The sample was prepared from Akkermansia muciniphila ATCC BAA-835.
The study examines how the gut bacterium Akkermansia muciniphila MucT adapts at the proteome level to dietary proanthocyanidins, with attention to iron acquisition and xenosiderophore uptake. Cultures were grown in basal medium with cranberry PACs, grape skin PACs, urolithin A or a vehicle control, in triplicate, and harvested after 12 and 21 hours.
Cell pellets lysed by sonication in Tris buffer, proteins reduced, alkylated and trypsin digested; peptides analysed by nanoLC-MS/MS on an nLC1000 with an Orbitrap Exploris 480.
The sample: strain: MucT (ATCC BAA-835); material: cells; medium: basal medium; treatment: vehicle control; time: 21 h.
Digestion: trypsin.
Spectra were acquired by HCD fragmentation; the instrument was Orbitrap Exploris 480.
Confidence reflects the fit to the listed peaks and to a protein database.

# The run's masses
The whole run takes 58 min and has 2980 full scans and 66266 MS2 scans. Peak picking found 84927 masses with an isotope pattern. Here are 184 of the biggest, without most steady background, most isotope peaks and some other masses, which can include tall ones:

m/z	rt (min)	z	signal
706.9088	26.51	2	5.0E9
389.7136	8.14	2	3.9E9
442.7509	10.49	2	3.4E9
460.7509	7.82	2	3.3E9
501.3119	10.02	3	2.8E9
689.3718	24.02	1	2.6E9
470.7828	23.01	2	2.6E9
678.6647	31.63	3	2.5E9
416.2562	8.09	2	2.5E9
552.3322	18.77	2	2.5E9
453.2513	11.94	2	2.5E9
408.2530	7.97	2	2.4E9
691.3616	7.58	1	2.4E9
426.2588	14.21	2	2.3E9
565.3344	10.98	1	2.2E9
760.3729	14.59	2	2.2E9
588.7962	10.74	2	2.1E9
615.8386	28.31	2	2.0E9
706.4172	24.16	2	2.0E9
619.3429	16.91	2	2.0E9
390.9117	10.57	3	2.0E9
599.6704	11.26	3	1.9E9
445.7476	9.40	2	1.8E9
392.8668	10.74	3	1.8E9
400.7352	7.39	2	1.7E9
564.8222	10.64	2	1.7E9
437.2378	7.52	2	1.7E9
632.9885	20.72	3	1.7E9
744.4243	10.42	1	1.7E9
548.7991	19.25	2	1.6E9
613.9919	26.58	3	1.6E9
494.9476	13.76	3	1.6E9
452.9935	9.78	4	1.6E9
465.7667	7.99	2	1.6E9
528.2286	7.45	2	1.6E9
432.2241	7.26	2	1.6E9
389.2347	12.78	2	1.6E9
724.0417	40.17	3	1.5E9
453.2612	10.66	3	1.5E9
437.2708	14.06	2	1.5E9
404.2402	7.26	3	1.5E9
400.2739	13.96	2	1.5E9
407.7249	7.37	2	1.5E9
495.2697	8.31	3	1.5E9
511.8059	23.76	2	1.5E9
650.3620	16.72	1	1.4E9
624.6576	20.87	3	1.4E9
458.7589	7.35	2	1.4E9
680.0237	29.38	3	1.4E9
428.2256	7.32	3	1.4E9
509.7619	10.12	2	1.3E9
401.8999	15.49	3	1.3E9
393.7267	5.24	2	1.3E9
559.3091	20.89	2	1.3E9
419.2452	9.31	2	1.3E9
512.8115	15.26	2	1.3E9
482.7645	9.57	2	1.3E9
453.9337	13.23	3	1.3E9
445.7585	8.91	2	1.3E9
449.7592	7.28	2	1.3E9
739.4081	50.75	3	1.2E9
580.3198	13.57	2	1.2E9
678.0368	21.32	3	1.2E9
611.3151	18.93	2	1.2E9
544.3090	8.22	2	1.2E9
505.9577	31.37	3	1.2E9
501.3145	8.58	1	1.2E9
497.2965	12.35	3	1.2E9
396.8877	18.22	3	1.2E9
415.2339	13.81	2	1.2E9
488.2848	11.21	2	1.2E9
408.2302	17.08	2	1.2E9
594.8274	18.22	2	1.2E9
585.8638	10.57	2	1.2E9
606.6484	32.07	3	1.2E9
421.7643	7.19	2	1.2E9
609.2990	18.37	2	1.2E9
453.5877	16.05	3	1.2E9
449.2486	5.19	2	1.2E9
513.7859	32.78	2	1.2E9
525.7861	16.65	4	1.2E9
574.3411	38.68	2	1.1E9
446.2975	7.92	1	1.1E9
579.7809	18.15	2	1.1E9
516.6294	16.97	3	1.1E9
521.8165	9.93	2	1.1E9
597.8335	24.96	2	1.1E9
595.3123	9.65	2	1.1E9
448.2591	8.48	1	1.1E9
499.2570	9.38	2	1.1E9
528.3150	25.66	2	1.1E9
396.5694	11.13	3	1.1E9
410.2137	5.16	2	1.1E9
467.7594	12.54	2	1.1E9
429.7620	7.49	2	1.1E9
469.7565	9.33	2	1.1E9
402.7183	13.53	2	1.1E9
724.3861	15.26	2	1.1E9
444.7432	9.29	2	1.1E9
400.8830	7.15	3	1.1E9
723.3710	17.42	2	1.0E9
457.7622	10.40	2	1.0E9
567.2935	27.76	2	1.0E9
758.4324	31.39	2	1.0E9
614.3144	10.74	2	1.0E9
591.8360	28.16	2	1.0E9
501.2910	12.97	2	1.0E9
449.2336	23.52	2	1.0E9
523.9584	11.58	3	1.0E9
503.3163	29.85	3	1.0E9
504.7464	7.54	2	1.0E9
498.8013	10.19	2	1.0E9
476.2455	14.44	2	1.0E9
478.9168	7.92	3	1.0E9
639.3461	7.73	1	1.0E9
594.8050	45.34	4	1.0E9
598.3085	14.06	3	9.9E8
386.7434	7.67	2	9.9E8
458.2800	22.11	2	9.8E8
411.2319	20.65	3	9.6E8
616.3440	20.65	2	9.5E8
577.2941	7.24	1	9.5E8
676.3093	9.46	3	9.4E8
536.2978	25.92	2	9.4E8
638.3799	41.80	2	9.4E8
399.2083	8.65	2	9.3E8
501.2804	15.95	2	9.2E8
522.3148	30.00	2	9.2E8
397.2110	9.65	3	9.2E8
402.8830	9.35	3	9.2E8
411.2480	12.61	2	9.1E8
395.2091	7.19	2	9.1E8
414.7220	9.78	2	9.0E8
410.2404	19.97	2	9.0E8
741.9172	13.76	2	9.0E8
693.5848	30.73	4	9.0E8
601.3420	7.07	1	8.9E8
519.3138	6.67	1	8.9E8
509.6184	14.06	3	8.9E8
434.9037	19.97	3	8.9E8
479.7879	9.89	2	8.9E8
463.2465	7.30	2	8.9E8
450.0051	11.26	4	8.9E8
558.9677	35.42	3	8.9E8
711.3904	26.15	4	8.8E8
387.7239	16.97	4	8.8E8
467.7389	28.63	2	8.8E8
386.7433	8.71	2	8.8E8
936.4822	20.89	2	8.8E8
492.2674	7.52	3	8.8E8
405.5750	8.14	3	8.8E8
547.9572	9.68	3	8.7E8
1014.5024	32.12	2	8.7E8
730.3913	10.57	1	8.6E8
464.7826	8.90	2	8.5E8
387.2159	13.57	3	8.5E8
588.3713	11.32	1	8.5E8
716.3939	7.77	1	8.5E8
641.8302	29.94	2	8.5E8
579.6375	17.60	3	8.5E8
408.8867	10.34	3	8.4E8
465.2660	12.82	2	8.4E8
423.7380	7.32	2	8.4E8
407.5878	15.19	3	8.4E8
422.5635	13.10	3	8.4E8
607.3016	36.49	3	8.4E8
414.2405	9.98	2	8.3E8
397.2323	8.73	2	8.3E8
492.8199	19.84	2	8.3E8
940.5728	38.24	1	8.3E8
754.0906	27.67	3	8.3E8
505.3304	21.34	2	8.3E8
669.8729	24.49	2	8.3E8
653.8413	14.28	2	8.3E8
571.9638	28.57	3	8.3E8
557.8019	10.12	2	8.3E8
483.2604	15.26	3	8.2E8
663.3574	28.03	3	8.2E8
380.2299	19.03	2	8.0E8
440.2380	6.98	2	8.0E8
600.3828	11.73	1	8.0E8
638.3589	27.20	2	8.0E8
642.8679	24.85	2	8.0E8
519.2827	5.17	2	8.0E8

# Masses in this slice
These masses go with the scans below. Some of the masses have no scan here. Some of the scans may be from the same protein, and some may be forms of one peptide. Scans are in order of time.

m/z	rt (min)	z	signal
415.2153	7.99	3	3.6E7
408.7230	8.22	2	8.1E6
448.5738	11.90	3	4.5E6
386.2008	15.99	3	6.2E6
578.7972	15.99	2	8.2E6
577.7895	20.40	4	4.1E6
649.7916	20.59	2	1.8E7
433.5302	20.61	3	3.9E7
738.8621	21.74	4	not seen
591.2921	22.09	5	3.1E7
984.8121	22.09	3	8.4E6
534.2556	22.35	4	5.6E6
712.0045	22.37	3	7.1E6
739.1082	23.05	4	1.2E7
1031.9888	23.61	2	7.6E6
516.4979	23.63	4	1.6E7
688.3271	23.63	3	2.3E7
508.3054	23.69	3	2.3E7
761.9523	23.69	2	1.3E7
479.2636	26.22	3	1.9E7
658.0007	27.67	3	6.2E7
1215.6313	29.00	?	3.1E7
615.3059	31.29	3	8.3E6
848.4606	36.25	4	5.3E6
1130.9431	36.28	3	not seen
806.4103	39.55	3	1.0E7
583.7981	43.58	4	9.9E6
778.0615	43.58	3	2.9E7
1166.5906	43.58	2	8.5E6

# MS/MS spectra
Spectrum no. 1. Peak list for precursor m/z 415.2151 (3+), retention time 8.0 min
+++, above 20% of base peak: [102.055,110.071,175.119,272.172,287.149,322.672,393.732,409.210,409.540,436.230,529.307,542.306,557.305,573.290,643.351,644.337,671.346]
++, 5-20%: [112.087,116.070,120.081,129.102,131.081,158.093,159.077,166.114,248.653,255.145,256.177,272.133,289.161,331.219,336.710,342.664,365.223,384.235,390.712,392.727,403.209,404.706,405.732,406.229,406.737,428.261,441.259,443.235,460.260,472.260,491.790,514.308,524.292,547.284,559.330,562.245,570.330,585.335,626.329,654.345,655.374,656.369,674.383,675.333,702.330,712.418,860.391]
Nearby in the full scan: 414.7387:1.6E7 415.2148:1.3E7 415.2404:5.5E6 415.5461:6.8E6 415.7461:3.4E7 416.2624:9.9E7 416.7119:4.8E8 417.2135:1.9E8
First choice: RVQGTEHFNR [99%]
Ion assignments:
- E immonium, 102.06
- H immonium, 110.07
- R-NH3 immonium, 112.09
- b2-NH3++, 120.08
- internal-GT-CO, 131.08
- y1-NH3, 158.09
- internal-GT, 159.08
- y1, 175.12
- b2, 256.18
- y2-NH3, 272.13
- y4++, 287.15
- y2, 289.16
- y5-H2O++, 342.66
- b3, 384.24
- b7++, 404.71
- precursor-H2O+++, 409.21
- precursor-NH3+++, 409.54
- y3, 436.23
- b4, 441.26
- a5, 514.31
- b5-H2O, 524.29
- b5, 542.31
- y4, 573.29
- a6, 643.35
- b6, 671.35
- y5, 702.33
- y7, 860.39

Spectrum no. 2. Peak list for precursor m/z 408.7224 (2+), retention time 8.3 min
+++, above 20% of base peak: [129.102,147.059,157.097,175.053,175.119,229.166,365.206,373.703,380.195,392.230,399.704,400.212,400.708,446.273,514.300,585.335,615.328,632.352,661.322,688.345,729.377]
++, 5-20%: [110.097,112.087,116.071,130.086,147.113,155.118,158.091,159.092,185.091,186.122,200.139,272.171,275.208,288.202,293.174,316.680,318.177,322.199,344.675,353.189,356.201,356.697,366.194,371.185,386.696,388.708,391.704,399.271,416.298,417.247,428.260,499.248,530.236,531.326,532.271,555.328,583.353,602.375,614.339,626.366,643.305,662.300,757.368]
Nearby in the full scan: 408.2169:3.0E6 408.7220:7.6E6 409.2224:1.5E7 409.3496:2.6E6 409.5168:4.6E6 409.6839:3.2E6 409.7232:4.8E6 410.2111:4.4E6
First choice: SPWKNGK [95%]
Ion assignments:
- y1-H2O, 129.10
- y1-NH3, 130.09
- y1, 147.11
- a2, 157.10
- W immonium, 159.09
- b2, 185.09
- y2-H2O, 186.12
- y5++, 316.68
- y3, 318.18
- y6++, 365.21
- precursor-NH3++, 400.21
- y4-H2O, 428.26
- y4, 446.27
- y5-NH3, 615.33
- y5, 632.35

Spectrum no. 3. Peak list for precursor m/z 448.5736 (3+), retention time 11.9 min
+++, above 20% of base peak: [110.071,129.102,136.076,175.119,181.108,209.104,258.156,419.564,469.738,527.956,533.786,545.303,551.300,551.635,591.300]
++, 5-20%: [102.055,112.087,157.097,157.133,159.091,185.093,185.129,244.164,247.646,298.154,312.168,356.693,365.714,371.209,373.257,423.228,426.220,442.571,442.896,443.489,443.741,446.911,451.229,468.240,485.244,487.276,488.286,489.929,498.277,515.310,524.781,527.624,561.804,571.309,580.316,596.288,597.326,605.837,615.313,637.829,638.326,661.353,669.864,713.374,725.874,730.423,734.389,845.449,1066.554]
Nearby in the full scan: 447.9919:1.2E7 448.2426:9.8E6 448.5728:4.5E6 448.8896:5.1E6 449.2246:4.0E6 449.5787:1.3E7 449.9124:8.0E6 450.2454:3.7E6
Relative to scan 2, the neutral mass is about 527.27 Da heavier. Recurring here: that scan's b2. Shifted by that mass, divided by the ion's charge: scan 2's y3 to 845.45 (y8 here), y5++ to 580.32 (y10++ here).
First choice: SPWKN(deam)GKGDVVR [99%]
Ion assignments:
- R-NH3 immonium, 112.09
- a2, 157.10
- W immonium, 159.09
- y1, 175.12
- b2, 185.09
- y7++, 365.71
- y3, 373.26
- y11+++, 419.56
- y8++, 423.23
- precursor-H2O+++, 442.57
- precursor-NH3+++, 442.90
- y9++, 487.28
- y4, 488.29
- y5, 545.30
- y10-H2O++, 571.31
- y10++, 580.32
- b5-H2O, 596.29
- y7, 730.42
- y8, 845.45

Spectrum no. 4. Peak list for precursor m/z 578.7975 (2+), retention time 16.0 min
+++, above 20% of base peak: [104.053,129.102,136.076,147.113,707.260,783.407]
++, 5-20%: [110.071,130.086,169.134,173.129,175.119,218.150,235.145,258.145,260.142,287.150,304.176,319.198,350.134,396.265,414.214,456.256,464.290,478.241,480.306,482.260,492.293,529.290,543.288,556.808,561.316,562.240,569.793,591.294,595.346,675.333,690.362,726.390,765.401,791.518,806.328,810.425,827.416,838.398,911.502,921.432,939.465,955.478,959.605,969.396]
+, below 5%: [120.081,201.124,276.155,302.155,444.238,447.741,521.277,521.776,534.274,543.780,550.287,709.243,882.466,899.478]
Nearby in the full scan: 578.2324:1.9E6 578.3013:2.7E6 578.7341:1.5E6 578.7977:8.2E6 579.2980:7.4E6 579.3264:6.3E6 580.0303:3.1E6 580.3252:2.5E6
First choice: GGMKGMIYTAK [99%]
Ion assignments:
- M immonium, 104.05
- y1-H2O, 129.10
- y1-NH3, 130.09
- Y immonium, 136.08
- y1, 147.11
- y2-NH3, 201.12
- y2, 218.15
- internal-MK, 260.14
- internal-GMI, 302.16
- y3, 319.20
- y8-NH3++, 447.74
- y8++, 456.26
- y4, 482.26
- y9++, 521.78
- y10++, 550.29
- precursor-H2O++, 569.79
- y5, 595.35
- b7, 675.33
- y6, 726.39
- y7-H2O, 765.40
- y7, 783.41
- b8, 838.40
- y8, 911.50
- b9-H2O, 921.43

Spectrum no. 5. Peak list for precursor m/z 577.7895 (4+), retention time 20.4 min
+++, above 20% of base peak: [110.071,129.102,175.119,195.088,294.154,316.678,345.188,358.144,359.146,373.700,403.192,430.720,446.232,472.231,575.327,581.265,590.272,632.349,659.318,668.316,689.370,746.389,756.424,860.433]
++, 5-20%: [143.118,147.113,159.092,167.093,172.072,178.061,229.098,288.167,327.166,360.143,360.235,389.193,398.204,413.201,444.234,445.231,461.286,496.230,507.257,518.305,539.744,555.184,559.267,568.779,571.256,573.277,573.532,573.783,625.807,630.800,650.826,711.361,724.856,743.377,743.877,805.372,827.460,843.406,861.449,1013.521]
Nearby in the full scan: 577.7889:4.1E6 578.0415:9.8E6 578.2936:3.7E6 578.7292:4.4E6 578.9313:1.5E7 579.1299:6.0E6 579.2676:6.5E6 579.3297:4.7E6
First choice: GHVNYPHWSTVGLNGGGGGTGKR [99%]
Ion assignments:
- H immonium, 110.07
- W immonium, 159.09
- a2, 167.09
- internal-NG, 172.07
- y1, 175.12
- b2, 195.09
- y6++, 288.17
- b3, 294.15
- y7++, 316.68
- y8++, 345.19
- y3, 360.24
- y9++, 373.70
- b7++, 403.19
- y10++, 430.72
- y4, 461.29
- b8++, 496.23
- y12-NH3++, 507.26
- y5, 518.31
- b9++, 539.74
- precursor-NH3++++, 573.53
- precursor-NH3++++ 13C, 573.78
- y6, 575.33
- b10-H2O++, 581.27
- b10++, 590.27
- b11-H2O++, 630.80
- y7, 632.35
- b6, 668.32
- y8, 689.37
- b13++, 724.86
- y16-H2O++, 743.38
- y16-NH3++, 743.88
- y9, 746.39
- b7, 805.37
- y10-NH3, 843.41
- y10, 860.43
- y12-NH3, 1013.52

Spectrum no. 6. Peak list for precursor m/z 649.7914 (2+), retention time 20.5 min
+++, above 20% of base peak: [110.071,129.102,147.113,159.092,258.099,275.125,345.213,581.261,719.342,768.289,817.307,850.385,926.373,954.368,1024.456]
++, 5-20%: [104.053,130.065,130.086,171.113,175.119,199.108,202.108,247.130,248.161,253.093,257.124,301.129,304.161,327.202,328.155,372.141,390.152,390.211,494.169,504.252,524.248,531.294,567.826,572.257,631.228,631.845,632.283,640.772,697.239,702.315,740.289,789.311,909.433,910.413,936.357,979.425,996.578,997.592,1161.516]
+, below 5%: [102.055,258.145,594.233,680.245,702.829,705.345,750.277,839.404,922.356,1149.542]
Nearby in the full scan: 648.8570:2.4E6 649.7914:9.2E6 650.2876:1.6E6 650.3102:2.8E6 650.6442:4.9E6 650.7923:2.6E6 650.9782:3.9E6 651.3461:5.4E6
First choice: HHDGFCAWPTK [99%]
Ion assignments:
- H immonium, 110.07
- y1-H2O, 129.10
- y1-NH3, 130.09
- y1, 147.11
- W immonium, 159.09
- internal-PT-CO, 171.11
- internal-PT, 199.11
- a2, 247.13
- y2, 248.16
- internal-HD, 253.09
- b2, 275.13
- y3-H2O, 327.20
- y3, 345.21
- b3-H2O, 372.14
- b3, 390.15
- y4, 531.29
- y10-H2O++, 572.26
- y10++, 581.26
- y6, 705.35
- a7, 740.29
- b7-H2O, 750.28
- b7, 768.29
- y8, 909.43
- a8, 926.37
- b8-H2O, 936.36
- b8, 954.37
- y9, 1024.46
- y10, 1161.52
Likely also present: AANAGGVATSGLEMSQNSQR (3+, m/z 650.31): y1 175.12, b3 257.12, y3 390.21, y4 504.25, y6 719.34, y7 850.39, y8 979.43

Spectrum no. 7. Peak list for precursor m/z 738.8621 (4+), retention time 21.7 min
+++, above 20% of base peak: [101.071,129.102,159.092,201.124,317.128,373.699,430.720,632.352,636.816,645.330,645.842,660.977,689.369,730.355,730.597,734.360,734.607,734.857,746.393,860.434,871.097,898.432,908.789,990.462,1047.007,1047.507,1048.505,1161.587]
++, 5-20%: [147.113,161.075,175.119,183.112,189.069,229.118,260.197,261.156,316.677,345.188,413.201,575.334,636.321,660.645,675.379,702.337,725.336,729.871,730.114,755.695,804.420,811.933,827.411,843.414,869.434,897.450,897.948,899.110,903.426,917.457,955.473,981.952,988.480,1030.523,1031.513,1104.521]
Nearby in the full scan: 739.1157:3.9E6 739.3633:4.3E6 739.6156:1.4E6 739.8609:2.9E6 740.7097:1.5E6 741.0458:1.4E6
Against scan 5, this peptide measures about 644.29 Da heavier. The peaks in common include that scan's y7, y7++, y8, y8++, y9, y9++, y10 and y10++. Shifted by that mass, divided by the ion's charge: that scan's b7++ to 725.34 (b13++ here), b13++ to 1047.01 (b19++ here).
First choice: WGGSEKGHVNYPHWSTVGLNGGGGGTGKR [90%]
Ion assignments:
- W immonium, 159.09
- y1, 175.12
- internal-TV-H2O, 183.11
- internal-TV, 201.12
- y7++, 316.68
- y8++, 345.19
- y9++, 373.70
- y10++, 430.72
- y7, 632.35
- b18+++, 660.65
- b18+++ 13C, 660.98
- y8, 689.37
- b13++, 725.34
- precursor-H2O++++, 734.36
- precursor-NH3++++, 734.61
- precursor-NH3++++ 13C, 734.86
- y9, 746.39
- y10-NH3, 843.41
- y10, 860.43
- b18-NH3++, 981.95
- b18++, 990.46
- b19++, 1047.01
- b19++ 13C, 1047.51

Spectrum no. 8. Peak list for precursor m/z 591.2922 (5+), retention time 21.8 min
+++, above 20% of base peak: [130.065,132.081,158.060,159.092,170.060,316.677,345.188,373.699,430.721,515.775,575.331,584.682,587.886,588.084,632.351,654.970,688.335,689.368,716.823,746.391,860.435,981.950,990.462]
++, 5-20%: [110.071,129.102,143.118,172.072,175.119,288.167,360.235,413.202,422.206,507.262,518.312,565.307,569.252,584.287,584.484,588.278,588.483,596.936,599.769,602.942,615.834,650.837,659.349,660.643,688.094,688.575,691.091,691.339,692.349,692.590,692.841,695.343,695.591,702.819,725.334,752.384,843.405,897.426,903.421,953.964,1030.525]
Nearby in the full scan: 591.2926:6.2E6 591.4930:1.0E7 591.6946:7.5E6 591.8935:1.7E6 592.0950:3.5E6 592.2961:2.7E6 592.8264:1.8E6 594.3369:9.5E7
Same neutral mass as scan 7, in a different charge state and at about the same time. The peaks in common include that scan's y7, y7++, y8, y8++, y9, y9++, y10 and y10++.
First choice: WGGSEKGHVNYPHWSTVGLNGGGGGTGKR [99%]
Ion assignments:
- H immonium, 110.07
- W immonium, 159.09
- internal-NG, 172.07
- y1, 175.12
- y6++, 288.17
- y7++, 316.68
- y8++, 345.19
- y3, 360.24
- y9++, 373.70
- y10-NH3++, 422.21
- y10++, 430.72
- y12-NH3++, 507.26
- y12++, 515.78
- y13++, 565.31
- y6, 575.33
- precursor-NH3^5, 587.89
- precursor-NH3^5 13C, 588.08
- b11-NH3++, 599.77
- y14++, 615.83
- y7, 632.35
- y15-NH3++, 650.84
- y15++, 659.35
- b18+++, 660.64
- y8, 689.37
- b13-NH3++, 716.82
- b13++, 725.33
- y9, 746.39
- y16++, 752.38
- y10-NH3, 843.41
- y10, 860.44
- b18-NH3++, 981.95
- b18++, 990.46

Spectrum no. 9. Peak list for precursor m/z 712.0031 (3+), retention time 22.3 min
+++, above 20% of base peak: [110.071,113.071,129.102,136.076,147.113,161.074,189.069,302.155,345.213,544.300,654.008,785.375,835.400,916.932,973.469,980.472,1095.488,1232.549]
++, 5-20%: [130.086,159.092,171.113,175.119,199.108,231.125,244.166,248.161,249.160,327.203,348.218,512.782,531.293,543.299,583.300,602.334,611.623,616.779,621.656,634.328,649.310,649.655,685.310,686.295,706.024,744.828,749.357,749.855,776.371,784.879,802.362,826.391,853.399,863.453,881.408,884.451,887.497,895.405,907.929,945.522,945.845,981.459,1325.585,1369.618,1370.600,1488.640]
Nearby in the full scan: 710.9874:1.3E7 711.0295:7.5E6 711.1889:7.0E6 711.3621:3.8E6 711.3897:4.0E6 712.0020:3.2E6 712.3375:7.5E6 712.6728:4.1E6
Relative to scan 6, this peptide measures about 835.42 Da heavier. Recurring here: scan 6's y1, y2, y3 and y4.
First choice: GMIYTAKHHDGFC(pam)AWPTK [75%]
Ion assignments:
- H immonium, 110.07
- y1-H2O, 129.10
- y1-NH3, 130.09
- Y immonium, 136.08
- y1, 147.11
- W immonium, 159.09
- a2, 161.07
- internal-PT-CO, 171.11
- b2, 189.07
- internal-PT, 199.11
- y2, 248.16
- b3, 302.16
- y3-H2O, 327.20
- y3, 345.21
- y4, 531.29
- y5, 602.33
- y15+++, 611.62
- y10++, 616.78
- y11++, 685.31
- y12++, 749.36
- y12++ 13C, 749.86
- y6, 776.37
- y13++, 784.88
- y13++ 13C, 785.38
- b14++, 802.36
- y14-H2O++, 826.39
- y14++, 835.40
- b8-H2O, 884.45
- b15++, 895.41
- y15-H2O++, 907.93
- y15++, 916.93
- y16++, 973.47
- y8, 980.47
- y9, 1095.49
- y10, 1232.55
- y11, 1369.62

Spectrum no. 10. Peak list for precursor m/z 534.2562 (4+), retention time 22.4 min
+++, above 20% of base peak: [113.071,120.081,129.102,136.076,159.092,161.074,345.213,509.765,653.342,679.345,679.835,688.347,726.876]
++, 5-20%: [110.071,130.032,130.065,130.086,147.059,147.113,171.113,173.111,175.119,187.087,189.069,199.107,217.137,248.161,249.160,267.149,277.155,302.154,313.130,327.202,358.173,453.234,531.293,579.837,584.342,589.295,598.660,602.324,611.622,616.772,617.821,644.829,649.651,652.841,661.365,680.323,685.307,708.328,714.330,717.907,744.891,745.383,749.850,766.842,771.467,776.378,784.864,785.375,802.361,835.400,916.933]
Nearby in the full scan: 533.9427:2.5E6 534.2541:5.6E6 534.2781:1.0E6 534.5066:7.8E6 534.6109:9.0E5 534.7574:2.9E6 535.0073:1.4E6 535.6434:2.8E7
Compared with scan 6, this peptide measures about 835.43 Da heavier. Recurring here: scan 6's y1, y2, y3 and y4.
First choice: GMIYTAKHHDGFC(pam)AWPTK [90%]
Ion assignments:
- H immonium, 110.07
- F immonium, 120.08
- y1-H2O, 129.10
- y1-NH3, 130.09
- Y immonium, 136.08
- y1, 147.11
- W immonium, 159.09
- a2, 161.07
- y3++, 173.11
- b2, 189.07
- y2, 248.16
- b3, 302.15
- y3-H2O, 327.20
- y3, 345.21
- y4, 531.29
- y5, 602.32
- y15+++, 611.62
- y11++, 685.31
- b13++, 766.84
- y6, 776.38
- b14++, 802.36
- y14++, 835.40
- y15++, 916.93

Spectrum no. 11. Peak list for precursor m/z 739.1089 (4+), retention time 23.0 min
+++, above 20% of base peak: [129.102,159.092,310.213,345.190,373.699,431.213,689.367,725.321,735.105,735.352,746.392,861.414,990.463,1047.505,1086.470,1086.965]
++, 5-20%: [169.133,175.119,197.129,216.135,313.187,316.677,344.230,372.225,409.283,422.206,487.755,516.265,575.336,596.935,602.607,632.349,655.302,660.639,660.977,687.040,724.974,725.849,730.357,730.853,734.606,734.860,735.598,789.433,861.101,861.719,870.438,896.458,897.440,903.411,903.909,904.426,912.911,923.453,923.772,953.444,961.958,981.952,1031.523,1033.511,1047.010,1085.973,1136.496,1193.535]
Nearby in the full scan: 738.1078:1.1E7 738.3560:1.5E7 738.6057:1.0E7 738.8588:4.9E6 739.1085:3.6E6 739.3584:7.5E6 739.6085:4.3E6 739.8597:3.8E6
Compared with scan 8, the neutral mass is about 0.98 Da heavier. Recurring here: that scan's b18+++, y1, y7, y7++, y8, y8++, y9 and y9++. Shifted by that mass, divided by the ion's charge: scan 8's y10 to 861.41, y10++ to 431.21, y12++ to 516.27.
First choice: WGGSEKGHVNYPHWSTVGLN(deam)GGGGGTGKR [90%]
Ion assignments:
- W immonium, 159.09
- y1, 175.12
- y7++, 316.68
- y8++, 345.19
- y9++, 373.70
- y10-H2O++, 422.21
- y10++, 431.21
- y11++, 487.76
- y12++, 516.27
- y7, 632.35
- b18+++, 660.64
- b18+++ 13C, 660.98
- y8, 689.37
- precursor-H2O++++, 734.61
- precursor-H2O++++ 13C, 734.86
- precursor-H2O++++ 13C2, 735.11
- precursor-H2O++++ 13C3, 735.35
- y9, 746.39
- y10, 861.41
- b16-H2O++, 903.41
- b16-NH3++, 903.91
- b17-NH3++, 953.44
- b17++, 961.96
- b18-NH3++, 981.95
- b18++, 990.46
- y12, 1031.52
- b19++, 1047.01
- b19++ 13C, 1047.51

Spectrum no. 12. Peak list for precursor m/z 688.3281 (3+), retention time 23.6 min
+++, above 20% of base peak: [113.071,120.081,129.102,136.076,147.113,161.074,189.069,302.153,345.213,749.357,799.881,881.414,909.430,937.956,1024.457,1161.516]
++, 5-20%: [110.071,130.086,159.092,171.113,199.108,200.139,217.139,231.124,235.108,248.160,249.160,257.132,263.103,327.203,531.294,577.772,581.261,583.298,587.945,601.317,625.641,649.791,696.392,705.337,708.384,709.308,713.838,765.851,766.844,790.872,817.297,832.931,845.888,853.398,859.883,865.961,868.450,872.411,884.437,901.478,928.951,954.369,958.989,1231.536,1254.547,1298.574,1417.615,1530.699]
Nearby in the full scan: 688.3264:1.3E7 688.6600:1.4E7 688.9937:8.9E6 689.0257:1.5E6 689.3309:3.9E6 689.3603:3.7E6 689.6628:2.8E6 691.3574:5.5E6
Relative to scan 10, the neutral mass is about 71.03 Da lighter. Shared peaks include scan 10's b2, b3, y1, y2, y3 and y4. Shifted by that mass, divided by the ion's charge: that scan's b14++ to 766.84, y6 to 705.34, y11++ to 649.79, y14++ to 799.88, y15++ to 881.41.
First choice: GMIYTAKHHDGFCAWPTK [99%]
Ion assignments:
- H immonium, 110.07
- F immonium, 120.08
- y1-H2O, 129.10
- y1-NH3, 130.09
- Y immonium, 136.08
- y1, 147.11
- W immonium, 159.09
- a2, 161.07
- internal-PT-CO, 171.11
- b2, 189.07
- internal-PT, 199.11
- internal-AK, 200.14
- y2, 248.16
- b3, 302.15
- y3-H2O, 327.20
- y3, 345.21
- y4, 531.29
- b10++, 577.77
- y10++, 581.26
- y15+++, 587.95
- y16+++, 625.64
- y11++, 649.79
- y6, 705.34
- y12++, 713.84
- y13++, 749.36
- b14++, 766.84
- y14-H2O++, 790.87
- y14++, 799.88
- b15++, 859.88
- y15-H2O++, 872.41
- y15++, 881.41
- b8-H2O, 884.44
- y8, 909.43
- y16-H2O++, 928.95
- y16++, 937.96
- y9, 1024.46
- y10, 1161.52
- y11, 1298.57

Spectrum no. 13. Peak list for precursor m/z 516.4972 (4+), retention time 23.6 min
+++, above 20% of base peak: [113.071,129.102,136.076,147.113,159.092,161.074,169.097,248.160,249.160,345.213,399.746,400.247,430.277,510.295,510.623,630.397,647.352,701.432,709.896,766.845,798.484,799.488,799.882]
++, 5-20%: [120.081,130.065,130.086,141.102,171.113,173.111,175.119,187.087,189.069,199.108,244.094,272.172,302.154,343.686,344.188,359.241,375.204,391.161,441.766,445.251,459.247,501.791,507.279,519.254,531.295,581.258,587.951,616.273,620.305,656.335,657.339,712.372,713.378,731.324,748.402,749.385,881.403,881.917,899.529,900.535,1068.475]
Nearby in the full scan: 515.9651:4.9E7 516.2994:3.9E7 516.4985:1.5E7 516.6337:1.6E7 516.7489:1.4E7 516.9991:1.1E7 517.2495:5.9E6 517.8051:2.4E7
The same neutral mass as scan 12, at another charge and at about the same time. The peaks in common include scan 12's y1, y2, y3, y4, y10++, y14++, y15++ and y15+++.
First choice: GMIYTAKHHDGFCAWPTK [98%]
Ion assignments:
- F immonium, 120.08
- y1-H2O, 129.10
- y1-NH3, 130.09
- Y immonium, 136.08
- y1, 147.11
- W immonium, 159.09
- a2, 161.07
- y3++, 173.11
- b2, 189.07
- y2, 248.16
- b3, 302.15
- y3, 345.21
- y4, 531.30
- y10++, 581.26
- y15+++, 587.95
- b13++, 731.32
- b14++, 766.85
- y14++, 799.88
- y15++, 881.40
Likely also present: KNEFKTPALSALAR (3+, m/z 515.96): y1 175.12, y3 359.24, y4 430.28, b4 519.25, y6 630.40, b5 647.35, y7 701.43, b6 748.40, y8 798.48, y9 899.53

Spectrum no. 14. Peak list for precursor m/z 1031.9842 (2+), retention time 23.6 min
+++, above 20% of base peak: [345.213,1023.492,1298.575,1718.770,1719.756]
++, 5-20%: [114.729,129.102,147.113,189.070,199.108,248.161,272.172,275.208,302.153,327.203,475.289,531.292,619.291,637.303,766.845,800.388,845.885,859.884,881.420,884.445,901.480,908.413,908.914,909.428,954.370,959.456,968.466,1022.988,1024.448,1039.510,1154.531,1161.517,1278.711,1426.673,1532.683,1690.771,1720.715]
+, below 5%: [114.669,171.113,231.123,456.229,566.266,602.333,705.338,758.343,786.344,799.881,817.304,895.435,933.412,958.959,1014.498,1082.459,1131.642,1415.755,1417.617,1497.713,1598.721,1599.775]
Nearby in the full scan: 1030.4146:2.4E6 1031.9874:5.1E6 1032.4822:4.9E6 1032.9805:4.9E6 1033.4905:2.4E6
Same neutral mass as scan 13, in a different charge state and at about the same time. Shared peaks include scan 13's b3, b14++, y1, y2, y3, y4, y14++ and y15++.
First choice: GMIYTAKHHDGFCAWPTK [99%]
Ion assignments:
- y1-H2O, 129.10
- y1, 147.11
- internal-PT-CO, 171.11
- b2, 189.07
- internal-PT, 199.11
- y2, 248.16
- b3, 302.15
- y3-H2O, 327.20
- y3, 345.21
- y4, 531.29
- b5, 566.27
- y5, 602.33
- b6-H2O, 619.29
- b6, 637.30
- y6, 705.34
- b14++, 766.85
- y14++, 799.88
- y14++ 13C, 800.39
- b15++, 859.88
- y15++, 881.42
- b8-H2O, 884.45
- b16++, 908.41
- b16++ 13C, 908.91
- y8, 909.43
- precursor-H2O++, 1022.99
- precursor-H2O++ 13C, 1023.49
- y9, 1024.45
- b9, 1039.51
- b10, 1154.53
- y10, 1161.52
- y11, 1298.58
- y12, 1426.67
- y13, 1497.71
- b14, 1532.68
- a15, 1690.77
- b15, 1718.77

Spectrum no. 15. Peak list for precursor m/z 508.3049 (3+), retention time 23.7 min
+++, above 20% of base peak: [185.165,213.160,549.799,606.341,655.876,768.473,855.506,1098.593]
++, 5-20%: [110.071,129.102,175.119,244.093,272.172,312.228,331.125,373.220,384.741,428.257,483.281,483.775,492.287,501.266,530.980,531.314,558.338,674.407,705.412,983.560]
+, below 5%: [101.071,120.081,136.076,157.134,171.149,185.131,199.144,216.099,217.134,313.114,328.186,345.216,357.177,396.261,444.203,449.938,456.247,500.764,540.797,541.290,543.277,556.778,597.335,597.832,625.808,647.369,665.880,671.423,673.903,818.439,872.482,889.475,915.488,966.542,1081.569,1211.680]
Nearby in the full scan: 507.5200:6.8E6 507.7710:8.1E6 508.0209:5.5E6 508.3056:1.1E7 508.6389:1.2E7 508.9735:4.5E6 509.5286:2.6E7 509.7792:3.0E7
First choice: LVVIDQSPIGKTPR [99%]
Ion assignments:
- Q immonium, 101.07
- internal-VV-CO, 171.15
- y1, 175.12
- a2, 185.17
- internal-VV, 199.14
- b2, 213.16
- internal-QS, 216.10
- internal-DQ, 244.09
- y2, 272.17
- b3, 312.23
- internal-DQS-H2O, 313.11
- internal-VID, 328.19
- internal-DQS, 331.13
- internal-IDQ, 357.18
- y3, 373.22
- y7++, 384.74
- internal-PIGK, 396.26
- y8++, 428.26
- internal-VIDQ, 456.25
- y9-H2O++, 483.28
- y9-NH3++, 483.78
- y9++, 492.29
- y10-H2O++, 540.80
- y10-NH3++, 541.29
- y10++, 549.80
- y5, 558.34
- y11-H2O++, 597.34
- y11-NH3++, 597.83
- y11++, 606.34
- y12-NH3++, 647.37
- y12++, 655.88
- y6, 671.42
- y13++, 705.41
- y7, 768.47
- y8, 855.51
- y9-NH3, 966.54
- y9, 983.56
- y10-NH3, 1081.57
- y10, 1098.59
- y11, 1211.68

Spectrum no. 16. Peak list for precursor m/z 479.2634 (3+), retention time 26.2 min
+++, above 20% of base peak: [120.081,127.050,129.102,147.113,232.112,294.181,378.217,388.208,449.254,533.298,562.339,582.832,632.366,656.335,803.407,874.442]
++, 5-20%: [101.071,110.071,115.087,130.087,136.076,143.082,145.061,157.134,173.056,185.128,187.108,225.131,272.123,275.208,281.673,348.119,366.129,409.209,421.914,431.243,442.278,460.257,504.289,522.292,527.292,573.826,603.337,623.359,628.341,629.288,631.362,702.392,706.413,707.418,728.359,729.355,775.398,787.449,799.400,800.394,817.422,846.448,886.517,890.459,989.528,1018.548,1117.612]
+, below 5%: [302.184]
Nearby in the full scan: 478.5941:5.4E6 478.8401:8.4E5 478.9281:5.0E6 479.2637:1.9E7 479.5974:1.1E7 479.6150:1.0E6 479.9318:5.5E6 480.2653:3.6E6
First choice: GDVVREFALACKK [99%]
Ion assignments:
- F immonium, 120.08
- y1-H2O, 129.10
- y1-NH3, 130.09
- a2, 145.06
- y1, 147.11
- internal-AL-CO, 157.13
- b2, 173.06
- internal-AL, 185.13
- y4++, 225.13
- internal-CK, 232.11
- b3, 272.12
- y2, 275.21
- y5++, 281.67
- y3, 378.22
- y11+++, 421.91
- y4-H2O, 431.24
- y4, 449.25
- y12+++, 460.26
- b5, 527.29
- y9++, 533.30
- y5, 562.34
- y10-H2O++, 573.83
- y10++, 582.83
- y11-H2O++, 623.36
- a6, 628.34
- y11++, 632.37
- b6, 656.34
- b7, 803.41
- a8, 846.45
- b8, 874.44

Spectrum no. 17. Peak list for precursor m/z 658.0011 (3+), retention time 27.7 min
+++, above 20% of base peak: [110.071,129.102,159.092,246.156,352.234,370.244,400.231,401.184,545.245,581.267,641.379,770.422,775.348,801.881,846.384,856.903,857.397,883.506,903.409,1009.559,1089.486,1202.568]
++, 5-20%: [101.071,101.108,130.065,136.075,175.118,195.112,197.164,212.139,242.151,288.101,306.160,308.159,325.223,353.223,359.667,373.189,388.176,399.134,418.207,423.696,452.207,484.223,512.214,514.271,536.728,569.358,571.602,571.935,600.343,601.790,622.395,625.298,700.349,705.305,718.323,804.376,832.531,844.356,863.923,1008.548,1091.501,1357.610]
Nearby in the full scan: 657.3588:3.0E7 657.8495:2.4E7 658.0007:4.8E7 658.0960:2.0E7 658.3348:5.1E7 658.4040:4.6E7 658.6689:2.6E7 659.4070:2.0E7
First choice: KIQPSCIIWGAGHYGDAR [99%]
Ion assignments:
- Q immonium, 101.07
- a1, 101.11
- H immonium, 110.07
- Y immonium, 136.08
- W immonium, 159.09
- y1, 175.12
- internal-IQ, 242.15
- y2, 246.16
- internal-PSC, 288.10
- b3-H2O, 352.23
- y6++, 359.67
- b3, 370.24
- y7++, 388.18
- internal-PSCI, 401.18
- y4, 418.21
- y8++, 423.70
- y9++, 452.21
- internal-PSCII, 514.27
- y10-NH3++, 536.73
- y10++, 545.25
- y5, 581.27
- y11++, 601.79
- internal-PSCIIW, 700.35
- y6, 718.32
- b7, 770.42
- y7, 775.35
- y15++, 801.88
- y8, 846.38
- y16-H2O++, 856.90
- y16-NH3++, 857.40
- b16++, 863.92
- b8, 883.51
- y9, 903.41
- y10, 1089.49
- y11, 1202.57
Likely also present: KMQEMGVVQEDKQYTPLFSKLK (4+, m/z 657.60): y5 622.40, b6 705.31, b7 804.38, y7 832.53

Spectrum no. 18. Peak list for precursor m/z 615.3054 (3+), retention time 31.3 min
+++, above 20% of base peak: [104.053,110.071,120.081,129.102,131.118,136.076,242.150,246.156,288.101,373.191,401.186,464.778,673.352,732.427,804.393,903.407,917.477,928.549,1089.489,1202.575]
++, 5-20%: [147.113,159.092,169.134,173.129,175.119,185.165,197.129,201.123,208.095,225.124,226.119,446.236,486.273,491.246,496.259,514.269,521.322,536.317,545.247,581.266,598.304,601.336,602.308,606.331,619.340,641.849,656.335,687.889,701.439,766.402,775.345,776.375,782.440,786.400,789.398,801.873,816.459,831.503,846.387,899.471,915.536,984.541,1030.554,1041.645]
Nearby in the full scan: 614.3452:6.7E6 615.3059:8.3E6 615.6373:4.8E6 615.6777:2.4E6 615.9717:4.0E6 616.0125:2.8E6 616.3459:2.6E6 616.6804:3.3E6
Relative to scan 17, the neutral mass is about 128.09 Da lighter. Shared peaks include scan 17's y5, y7, y8, y9, y10, y10++, y11 and y15++. Moved by the same mass: scan 17's b3 to 242.15 (b2 here).
First choice: IQPSCIIWGAGHYGDAR [99%]
Ion assignments:
- H immonium, 110.07
- Y immonium, 136.08
- W immonium, 159.09
- y1, 175.12
- b2-NH3, 225.12
- b2, 242.15
- y2, 246.16
- internal-PSC, 288.10
- internal-PSCI, 401.19
- internal-PSCII, 514.27
- y10++, 545.25
- y5, 581.27
- y7, 775.35
- y15++, 801.87
- y8, 846.39
- y9, 903.41
- y10, 1089.49
- y11, 1202.58

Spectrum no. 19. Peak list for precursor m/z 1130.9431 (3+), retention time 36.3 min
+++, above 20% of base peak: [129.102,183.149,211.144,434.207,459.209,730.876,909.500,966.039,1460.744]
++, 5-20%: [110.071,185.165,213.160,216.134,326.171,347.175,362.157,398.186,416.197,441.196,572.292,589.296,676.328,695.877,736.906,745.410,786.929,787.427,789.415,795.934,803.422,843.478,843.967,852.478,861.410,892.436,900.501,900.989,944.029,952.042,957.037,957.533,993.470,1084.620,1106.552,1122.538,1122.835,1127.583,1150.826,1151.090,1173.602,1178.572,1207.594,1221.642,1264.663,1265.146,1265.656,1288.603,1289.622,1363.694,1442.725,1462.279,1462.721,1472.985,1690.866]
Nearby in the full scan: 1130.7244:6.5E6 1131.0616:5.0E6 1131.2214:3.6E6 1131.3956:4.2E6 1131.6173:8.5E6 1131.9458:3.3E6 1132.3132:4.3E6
First choice: LVLTGADKHNLNNVTLNIPVGTLTCISGPSGSGK [90%]
Ion assignments:
- H immonium, 110.07
- y1-H2O, 129.10
- internal-IP-CO, 183.15
- a2, 185.17
- internal-IP, 211.14
- b2, 213.16
- y7, 589.30
- y8, 676.33
- b13++, 695.88
- y16++, 730.88
- b14-NH3++, 736.91
- b14++, 745.41
- b15-H2O++, 786.93
- y17++, 787.43
- y9, 789.42
- b15++, 795.93
- b16-H2O++, 843.48
- b16-NH3++, 843.97
- b16++, 852.48
- b17-H2O++, 900.50
- y19++, 900.99
- b17++, 909.50
- b18-H2O++, 957.04
- b18-NH3++, 957.53
- b18++, 966.04
- y11, 993.47
- y12, 1106.55
- y13, 1207.59
- y15, 1363.69
- y16-H2O, 1442.73
- y16, 1460.74

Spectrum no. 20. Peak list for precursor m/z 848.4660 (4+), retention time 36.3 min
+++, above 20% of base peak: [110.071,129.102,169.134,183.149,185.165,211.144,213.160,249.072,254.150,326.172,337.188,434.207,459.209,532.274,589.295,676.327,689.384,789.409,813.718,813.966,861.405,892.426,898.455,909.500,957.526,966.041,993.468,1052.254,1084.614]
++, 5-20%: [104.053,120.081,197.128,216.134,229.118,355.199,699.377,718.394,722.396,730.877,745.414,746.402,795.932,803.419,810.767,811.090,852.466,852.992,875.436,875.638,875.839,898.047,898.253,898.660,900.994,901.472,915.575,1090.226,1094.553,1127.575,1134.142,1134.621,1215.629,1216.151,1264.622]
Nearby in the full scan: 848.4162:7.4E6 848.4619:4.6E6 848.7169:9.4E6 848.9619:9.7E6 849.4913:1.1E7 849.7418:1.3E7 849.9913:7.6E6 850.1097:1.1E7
Same neutral mass as scan 19, at another charge and at about the same time. The peaks in common include scan 19's b17++, b18++, y7, y8, y9, y11, y16++ and y19++.
First choice: LVLTGADKHNLNNVTLNIPVGTLTCISGPSGSGK [90%]
Ion assignments:
- H immonium, 110.07
- y1-H2O, 129.10
- a2, 185.17
- b2, 213.16
- internal-PVG, 254.15
- internal-PVGT, 355.20
- y6, 532.27
- y7, 589.30
- y8, 676.33
- y16++, 730.88
- b14++, 745.41
- y9, 789.41
- b15++, 795.93
- b16++, 852.47
- y10, 892.43
- y19++, 900.99
- b17++, 909.50
- b18-NH3++, 957.53
- b18++, 966.04
- y11, 993.47
- b22-H2O++, 1134.14
- b22-NH3++, 1134.62
- y14, 1264.62

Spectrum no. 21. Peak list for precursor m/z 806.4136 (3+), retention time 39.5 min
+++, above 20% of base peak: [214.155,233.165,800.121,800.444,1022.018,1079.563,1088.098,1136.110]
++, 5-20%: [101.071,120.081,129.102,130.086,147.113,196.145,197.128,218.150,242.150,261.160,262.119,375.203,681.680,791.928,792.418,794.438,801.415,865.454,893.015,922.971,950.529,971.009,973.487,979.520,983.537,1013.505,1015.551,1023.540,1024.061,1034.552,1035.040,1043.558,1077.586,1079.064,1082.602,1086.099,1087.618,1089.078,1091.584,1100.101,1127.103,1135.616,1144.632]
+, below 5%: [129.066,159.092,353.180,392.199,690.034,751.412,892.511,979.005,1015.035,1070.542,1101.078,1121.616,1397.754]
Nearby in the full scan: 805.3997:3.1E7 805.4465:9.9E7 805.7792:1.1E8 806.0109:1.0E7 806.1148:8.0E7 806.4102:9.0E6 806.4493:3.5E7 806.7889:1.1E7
First choice: IFNPTDFNASDIVSTFKKGGMK [99%]
Ion assignments:
- F immonium, 120.08
- y1-H2O, 129.10
- y1-NH3, 130.09
- y1, 147.11
- a2, 233.17
- b2, 261.16
- b3, 375.20
- y4, 392.20
- y19+++, 681.68
- y15++, 791.93
- y16++, 865.45
- y17++, 922.97
- y18++, 973.49
- y9, 983.54
- b18++, 1013.51
- y19++, 1022.02
- b20++, 1070.54
- y10, 1082.60
- y13, 1397.75

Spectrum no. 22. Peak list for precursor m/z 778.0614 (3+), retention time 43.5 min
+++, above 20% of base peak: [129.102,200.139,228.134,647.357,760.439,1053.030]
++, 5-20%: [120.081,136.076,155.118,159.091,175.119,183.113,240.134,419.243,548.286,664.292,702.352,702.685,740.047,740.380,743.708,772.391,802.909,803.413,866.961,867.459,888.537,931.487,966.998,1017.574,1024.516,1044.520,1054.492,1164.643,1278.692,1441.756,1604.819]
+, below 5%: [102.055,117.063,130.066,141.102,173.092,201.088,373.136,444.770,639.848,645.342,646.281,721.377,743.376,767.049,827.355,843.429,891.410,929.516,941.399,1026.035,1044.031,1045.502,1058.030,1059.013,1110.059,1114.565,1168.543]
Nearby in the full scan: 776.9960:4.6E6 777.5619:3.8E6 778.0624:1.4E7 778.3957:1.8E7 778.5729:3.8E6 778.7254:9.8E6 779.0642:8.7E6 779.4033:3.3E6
First choice: NIGDAEKYYNFEKIVEMIR [99%]
Ion assignments:
- E immonium, 102.06
- F immonium, 120.08
- Y immonium, 136.08
- internal-AE-CO, 173.09
- y1, 175.12
- a2, 200.14
- internal-AE, 201.09
- b2, 228.13
- internal-GDAE, 373.14
- y3, 419.24
- y7++, 444.77
- y4, 548.29
- y10++, 639.85
- y5, 647.36
- y17+++, 702.35
- y17+++ 13C, 702.69
- y11++, 721.38
- y18+++, 740.05
- y18+++ 13C, 740.38
- y6, 760.44
- precursor-NH3+++, 772.39
- y12++, 802.91
- y12++ 13C, 803.41
- y13++, 866.96
- y13++ 13C, 867.46
- y7, 888.54
- b8, 891.41
- y14++, 931.49
- y15++, 967.00
- y8, 1017.57
- y16++, 1024.52
- y17-H2O++, 1044.03
- y17-NH3++, 1044.52
- y17++, 1053.03
- b9, 1054.49
- y9, 1164.64
- b10, 1168.54
- y10, 1278.69
- y11, 1441.76
- y12, 1604.82

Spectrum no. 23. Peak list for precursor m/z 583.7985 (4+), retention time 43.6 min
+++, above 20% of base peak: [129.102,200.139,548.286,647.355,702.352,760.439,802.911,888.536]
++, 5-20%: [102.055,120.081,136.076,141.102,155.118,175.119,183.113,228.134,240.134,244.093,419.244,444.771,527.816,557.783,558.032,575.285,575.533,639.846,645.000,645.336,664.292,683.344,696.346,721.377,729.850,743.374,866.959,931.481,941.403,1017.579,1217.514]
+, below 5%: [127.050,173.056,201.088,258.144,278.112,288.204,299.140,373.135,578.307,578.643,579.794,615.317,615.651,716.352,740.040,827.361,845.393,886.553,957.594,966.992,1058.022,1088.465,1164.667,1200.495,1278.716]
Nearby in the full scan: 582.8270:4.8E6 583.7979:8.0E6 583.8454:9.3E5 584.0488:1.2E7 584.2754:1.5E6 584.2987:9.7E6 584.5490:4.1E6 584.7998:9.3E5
The same neutral mass as scan 22, at another charge and at about the same time. The peaks in common include scan 22's y10++, y11++, y12++, y13++, y14++, y15++, y17+++ and y18+++.
First choice: NIGDAEKYYNFEKIVEMIR [99%]
Ion assignments:
- E immonium, 102.06
- F immonium, 120.08
- Y immonium, 136.08
- internal-GD, 173.06
- y1, 175.12
- a2, 200.14
- internal-AE, 201.09
- b2, 228.13
- internal-EK-H2O, 240.13
- internal-GDA, 244.09
- internal-EK, 258.14
- internal-YN, 278.11
- y2, 288.20
- internal-GDAE, 373.14
- y3, 419.24
- y7++, 444.77
- y4, 548.29
- y13+++, 578.31
- y13+++ 13C, 578.64
- y10++, 639.85
- y15+++, 645.00
- y15+++ 13C, 645.34
- y5, 647.36
- y16+++, 683.34
- y17+++, 702.35
- y11++, 721.38
- y18+++, 740.04
- y6, 760.44
- y12++, 802.91
- y13++, 866.96
- y7, 888.54
- y14++, 931.48
- y15++, 966.99
- y8, 1017.58

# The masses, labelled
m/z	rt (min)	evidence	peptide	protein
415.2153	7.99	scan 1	RVQGTEHFNR	UvrABC system protein A (B2UL01)
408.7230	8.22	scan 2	SPWKNGK	alpha-L-fucosidase (B2UNB9)
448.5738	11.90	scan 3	SPWKN(deam)GKGDVVR	alpha-L-fucosidase (B2UNB9)
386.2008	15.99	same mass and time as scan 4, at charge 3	GGMKGMIYTAK	alpha-L-fucosidase (B2UNB9)
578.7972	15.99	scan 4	GGMKGMIYTAK	alpha-L-fucosidase (B2UNB9)
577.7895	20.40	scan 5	GHVNYPHWSTVGLNGGGGGTGKR	alpha-L-fucosidase (B2UNB9)
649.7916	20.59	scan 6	HHDGFCAWPTK	alpha-L-fucosidase (B2UNB9)
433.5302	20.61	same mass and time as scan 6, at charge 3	HHDGFCAWPTK	alpha-L-fucosidase (B2UNB9)
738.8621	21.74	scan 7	WGGSEKGHVNYPHWSTVGLNGGGGGTGKR	alpha-L-fucosidase (B2UNB9)
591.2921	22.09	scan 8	WGGSEKGHVNYPHWSTVGLNGGGGGTGKR	alpha-L-fucosidase (B2UNB9)
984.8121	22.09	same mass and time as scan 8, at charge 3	WGGSEKGHVNYPHWSTVGLNGGGGGTGKR	alpha-L-fucosidase (B2UNB9)
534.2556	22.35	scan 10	GMIYTAKHHDGFC(pam)AWPTK	alpha-L-fucosidase (B2UNB9)
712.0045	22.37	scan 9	GMIYTAKHHDGFC(pam)AWPTK (uncertain)	alpha-L-fucosidase (B2UNB9), if the peptide is right
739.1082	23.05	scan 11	WGGSEKGHVNYPHWSTVGLN(deam)GGGGGTGKR	alpha-L-fucosidase (B2UNB9)
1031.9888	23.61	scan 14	GMIYTAKHHDGFCAWPTK	alpha-L-fucosidase (B2UNB9)
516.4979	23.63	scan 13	GMIYTAKHHDGFCAWPTK	alpha-L-fucosidase (B2UNB9)
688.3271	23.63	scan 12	GMIYTAKHHDGFCAWPTK	alpha-L-fucosidase (B2UNB9)
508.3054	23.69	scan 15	LVVIDQSPIGKTPR	UvrABC system protein A (B2UL01)
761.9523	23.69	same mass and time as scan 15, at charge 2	LVVIDQSPIGKTPR	UvrABC system protein A (B2UL01)
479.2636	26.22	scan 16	GDVVREFALACKK	alpha-L-fucosidase (B2UNB9)
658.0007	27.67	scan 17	KIQPSCIIWGAGHYGDAR	alpha-L-fucosidase (B2UNB9)
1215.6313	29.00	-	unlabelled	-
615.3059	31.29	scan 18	IQPSCIIWGAGHYGDAR	alpha-L-fucosidase (B2UNB9)
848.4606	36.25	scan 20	LVLTGADKHNLNNVTLNIPVGTLTCISGPSGSGK	UvrABC system protein A (B2UL01)
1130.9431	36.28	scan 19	LVLTGADKHNLNNVTLNIPVGTLTCISGPSGSGK	UvrABC system protein A (B2UL01)
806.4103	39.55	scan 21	IFNPTDFNASDIVSTFKKGGMK	alpha-L-fucosidase (B2UNB9)
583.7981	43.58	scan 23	NIGDAEKYYNFEKIVEMIR	alpha-L-fucosidase (B2UNB9)
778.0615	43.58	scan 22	NIGDAEKYYNFEKIVEMIR	alpha-L-fucosidase (B2UNB9)
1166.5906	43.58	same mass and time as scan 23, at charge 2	NIGDAEKYYNFEKIVEMIR	alpha-L-fucosidase (B2UNB9)

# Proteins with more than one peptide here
- Scans 1, 15, 19 and 20: 3 peptides of UvrABC system protein A (Amuc_1452, B2UL01). These scans cover residues 504-537 and 562-585 of its 833 residues.
- Scans 2, 3, 4, 5, 6, 7, 8, 10, 11, 12, 13, 14, 16, 17, 18, 21, 22 and 23: 12 peptides of alpha-L-fucosidase (Amuc_0392, B2UNB9). These scans cover residues 87-126, 135-154 and 219-284 of its 709 residues. Scan 9 may belong here too.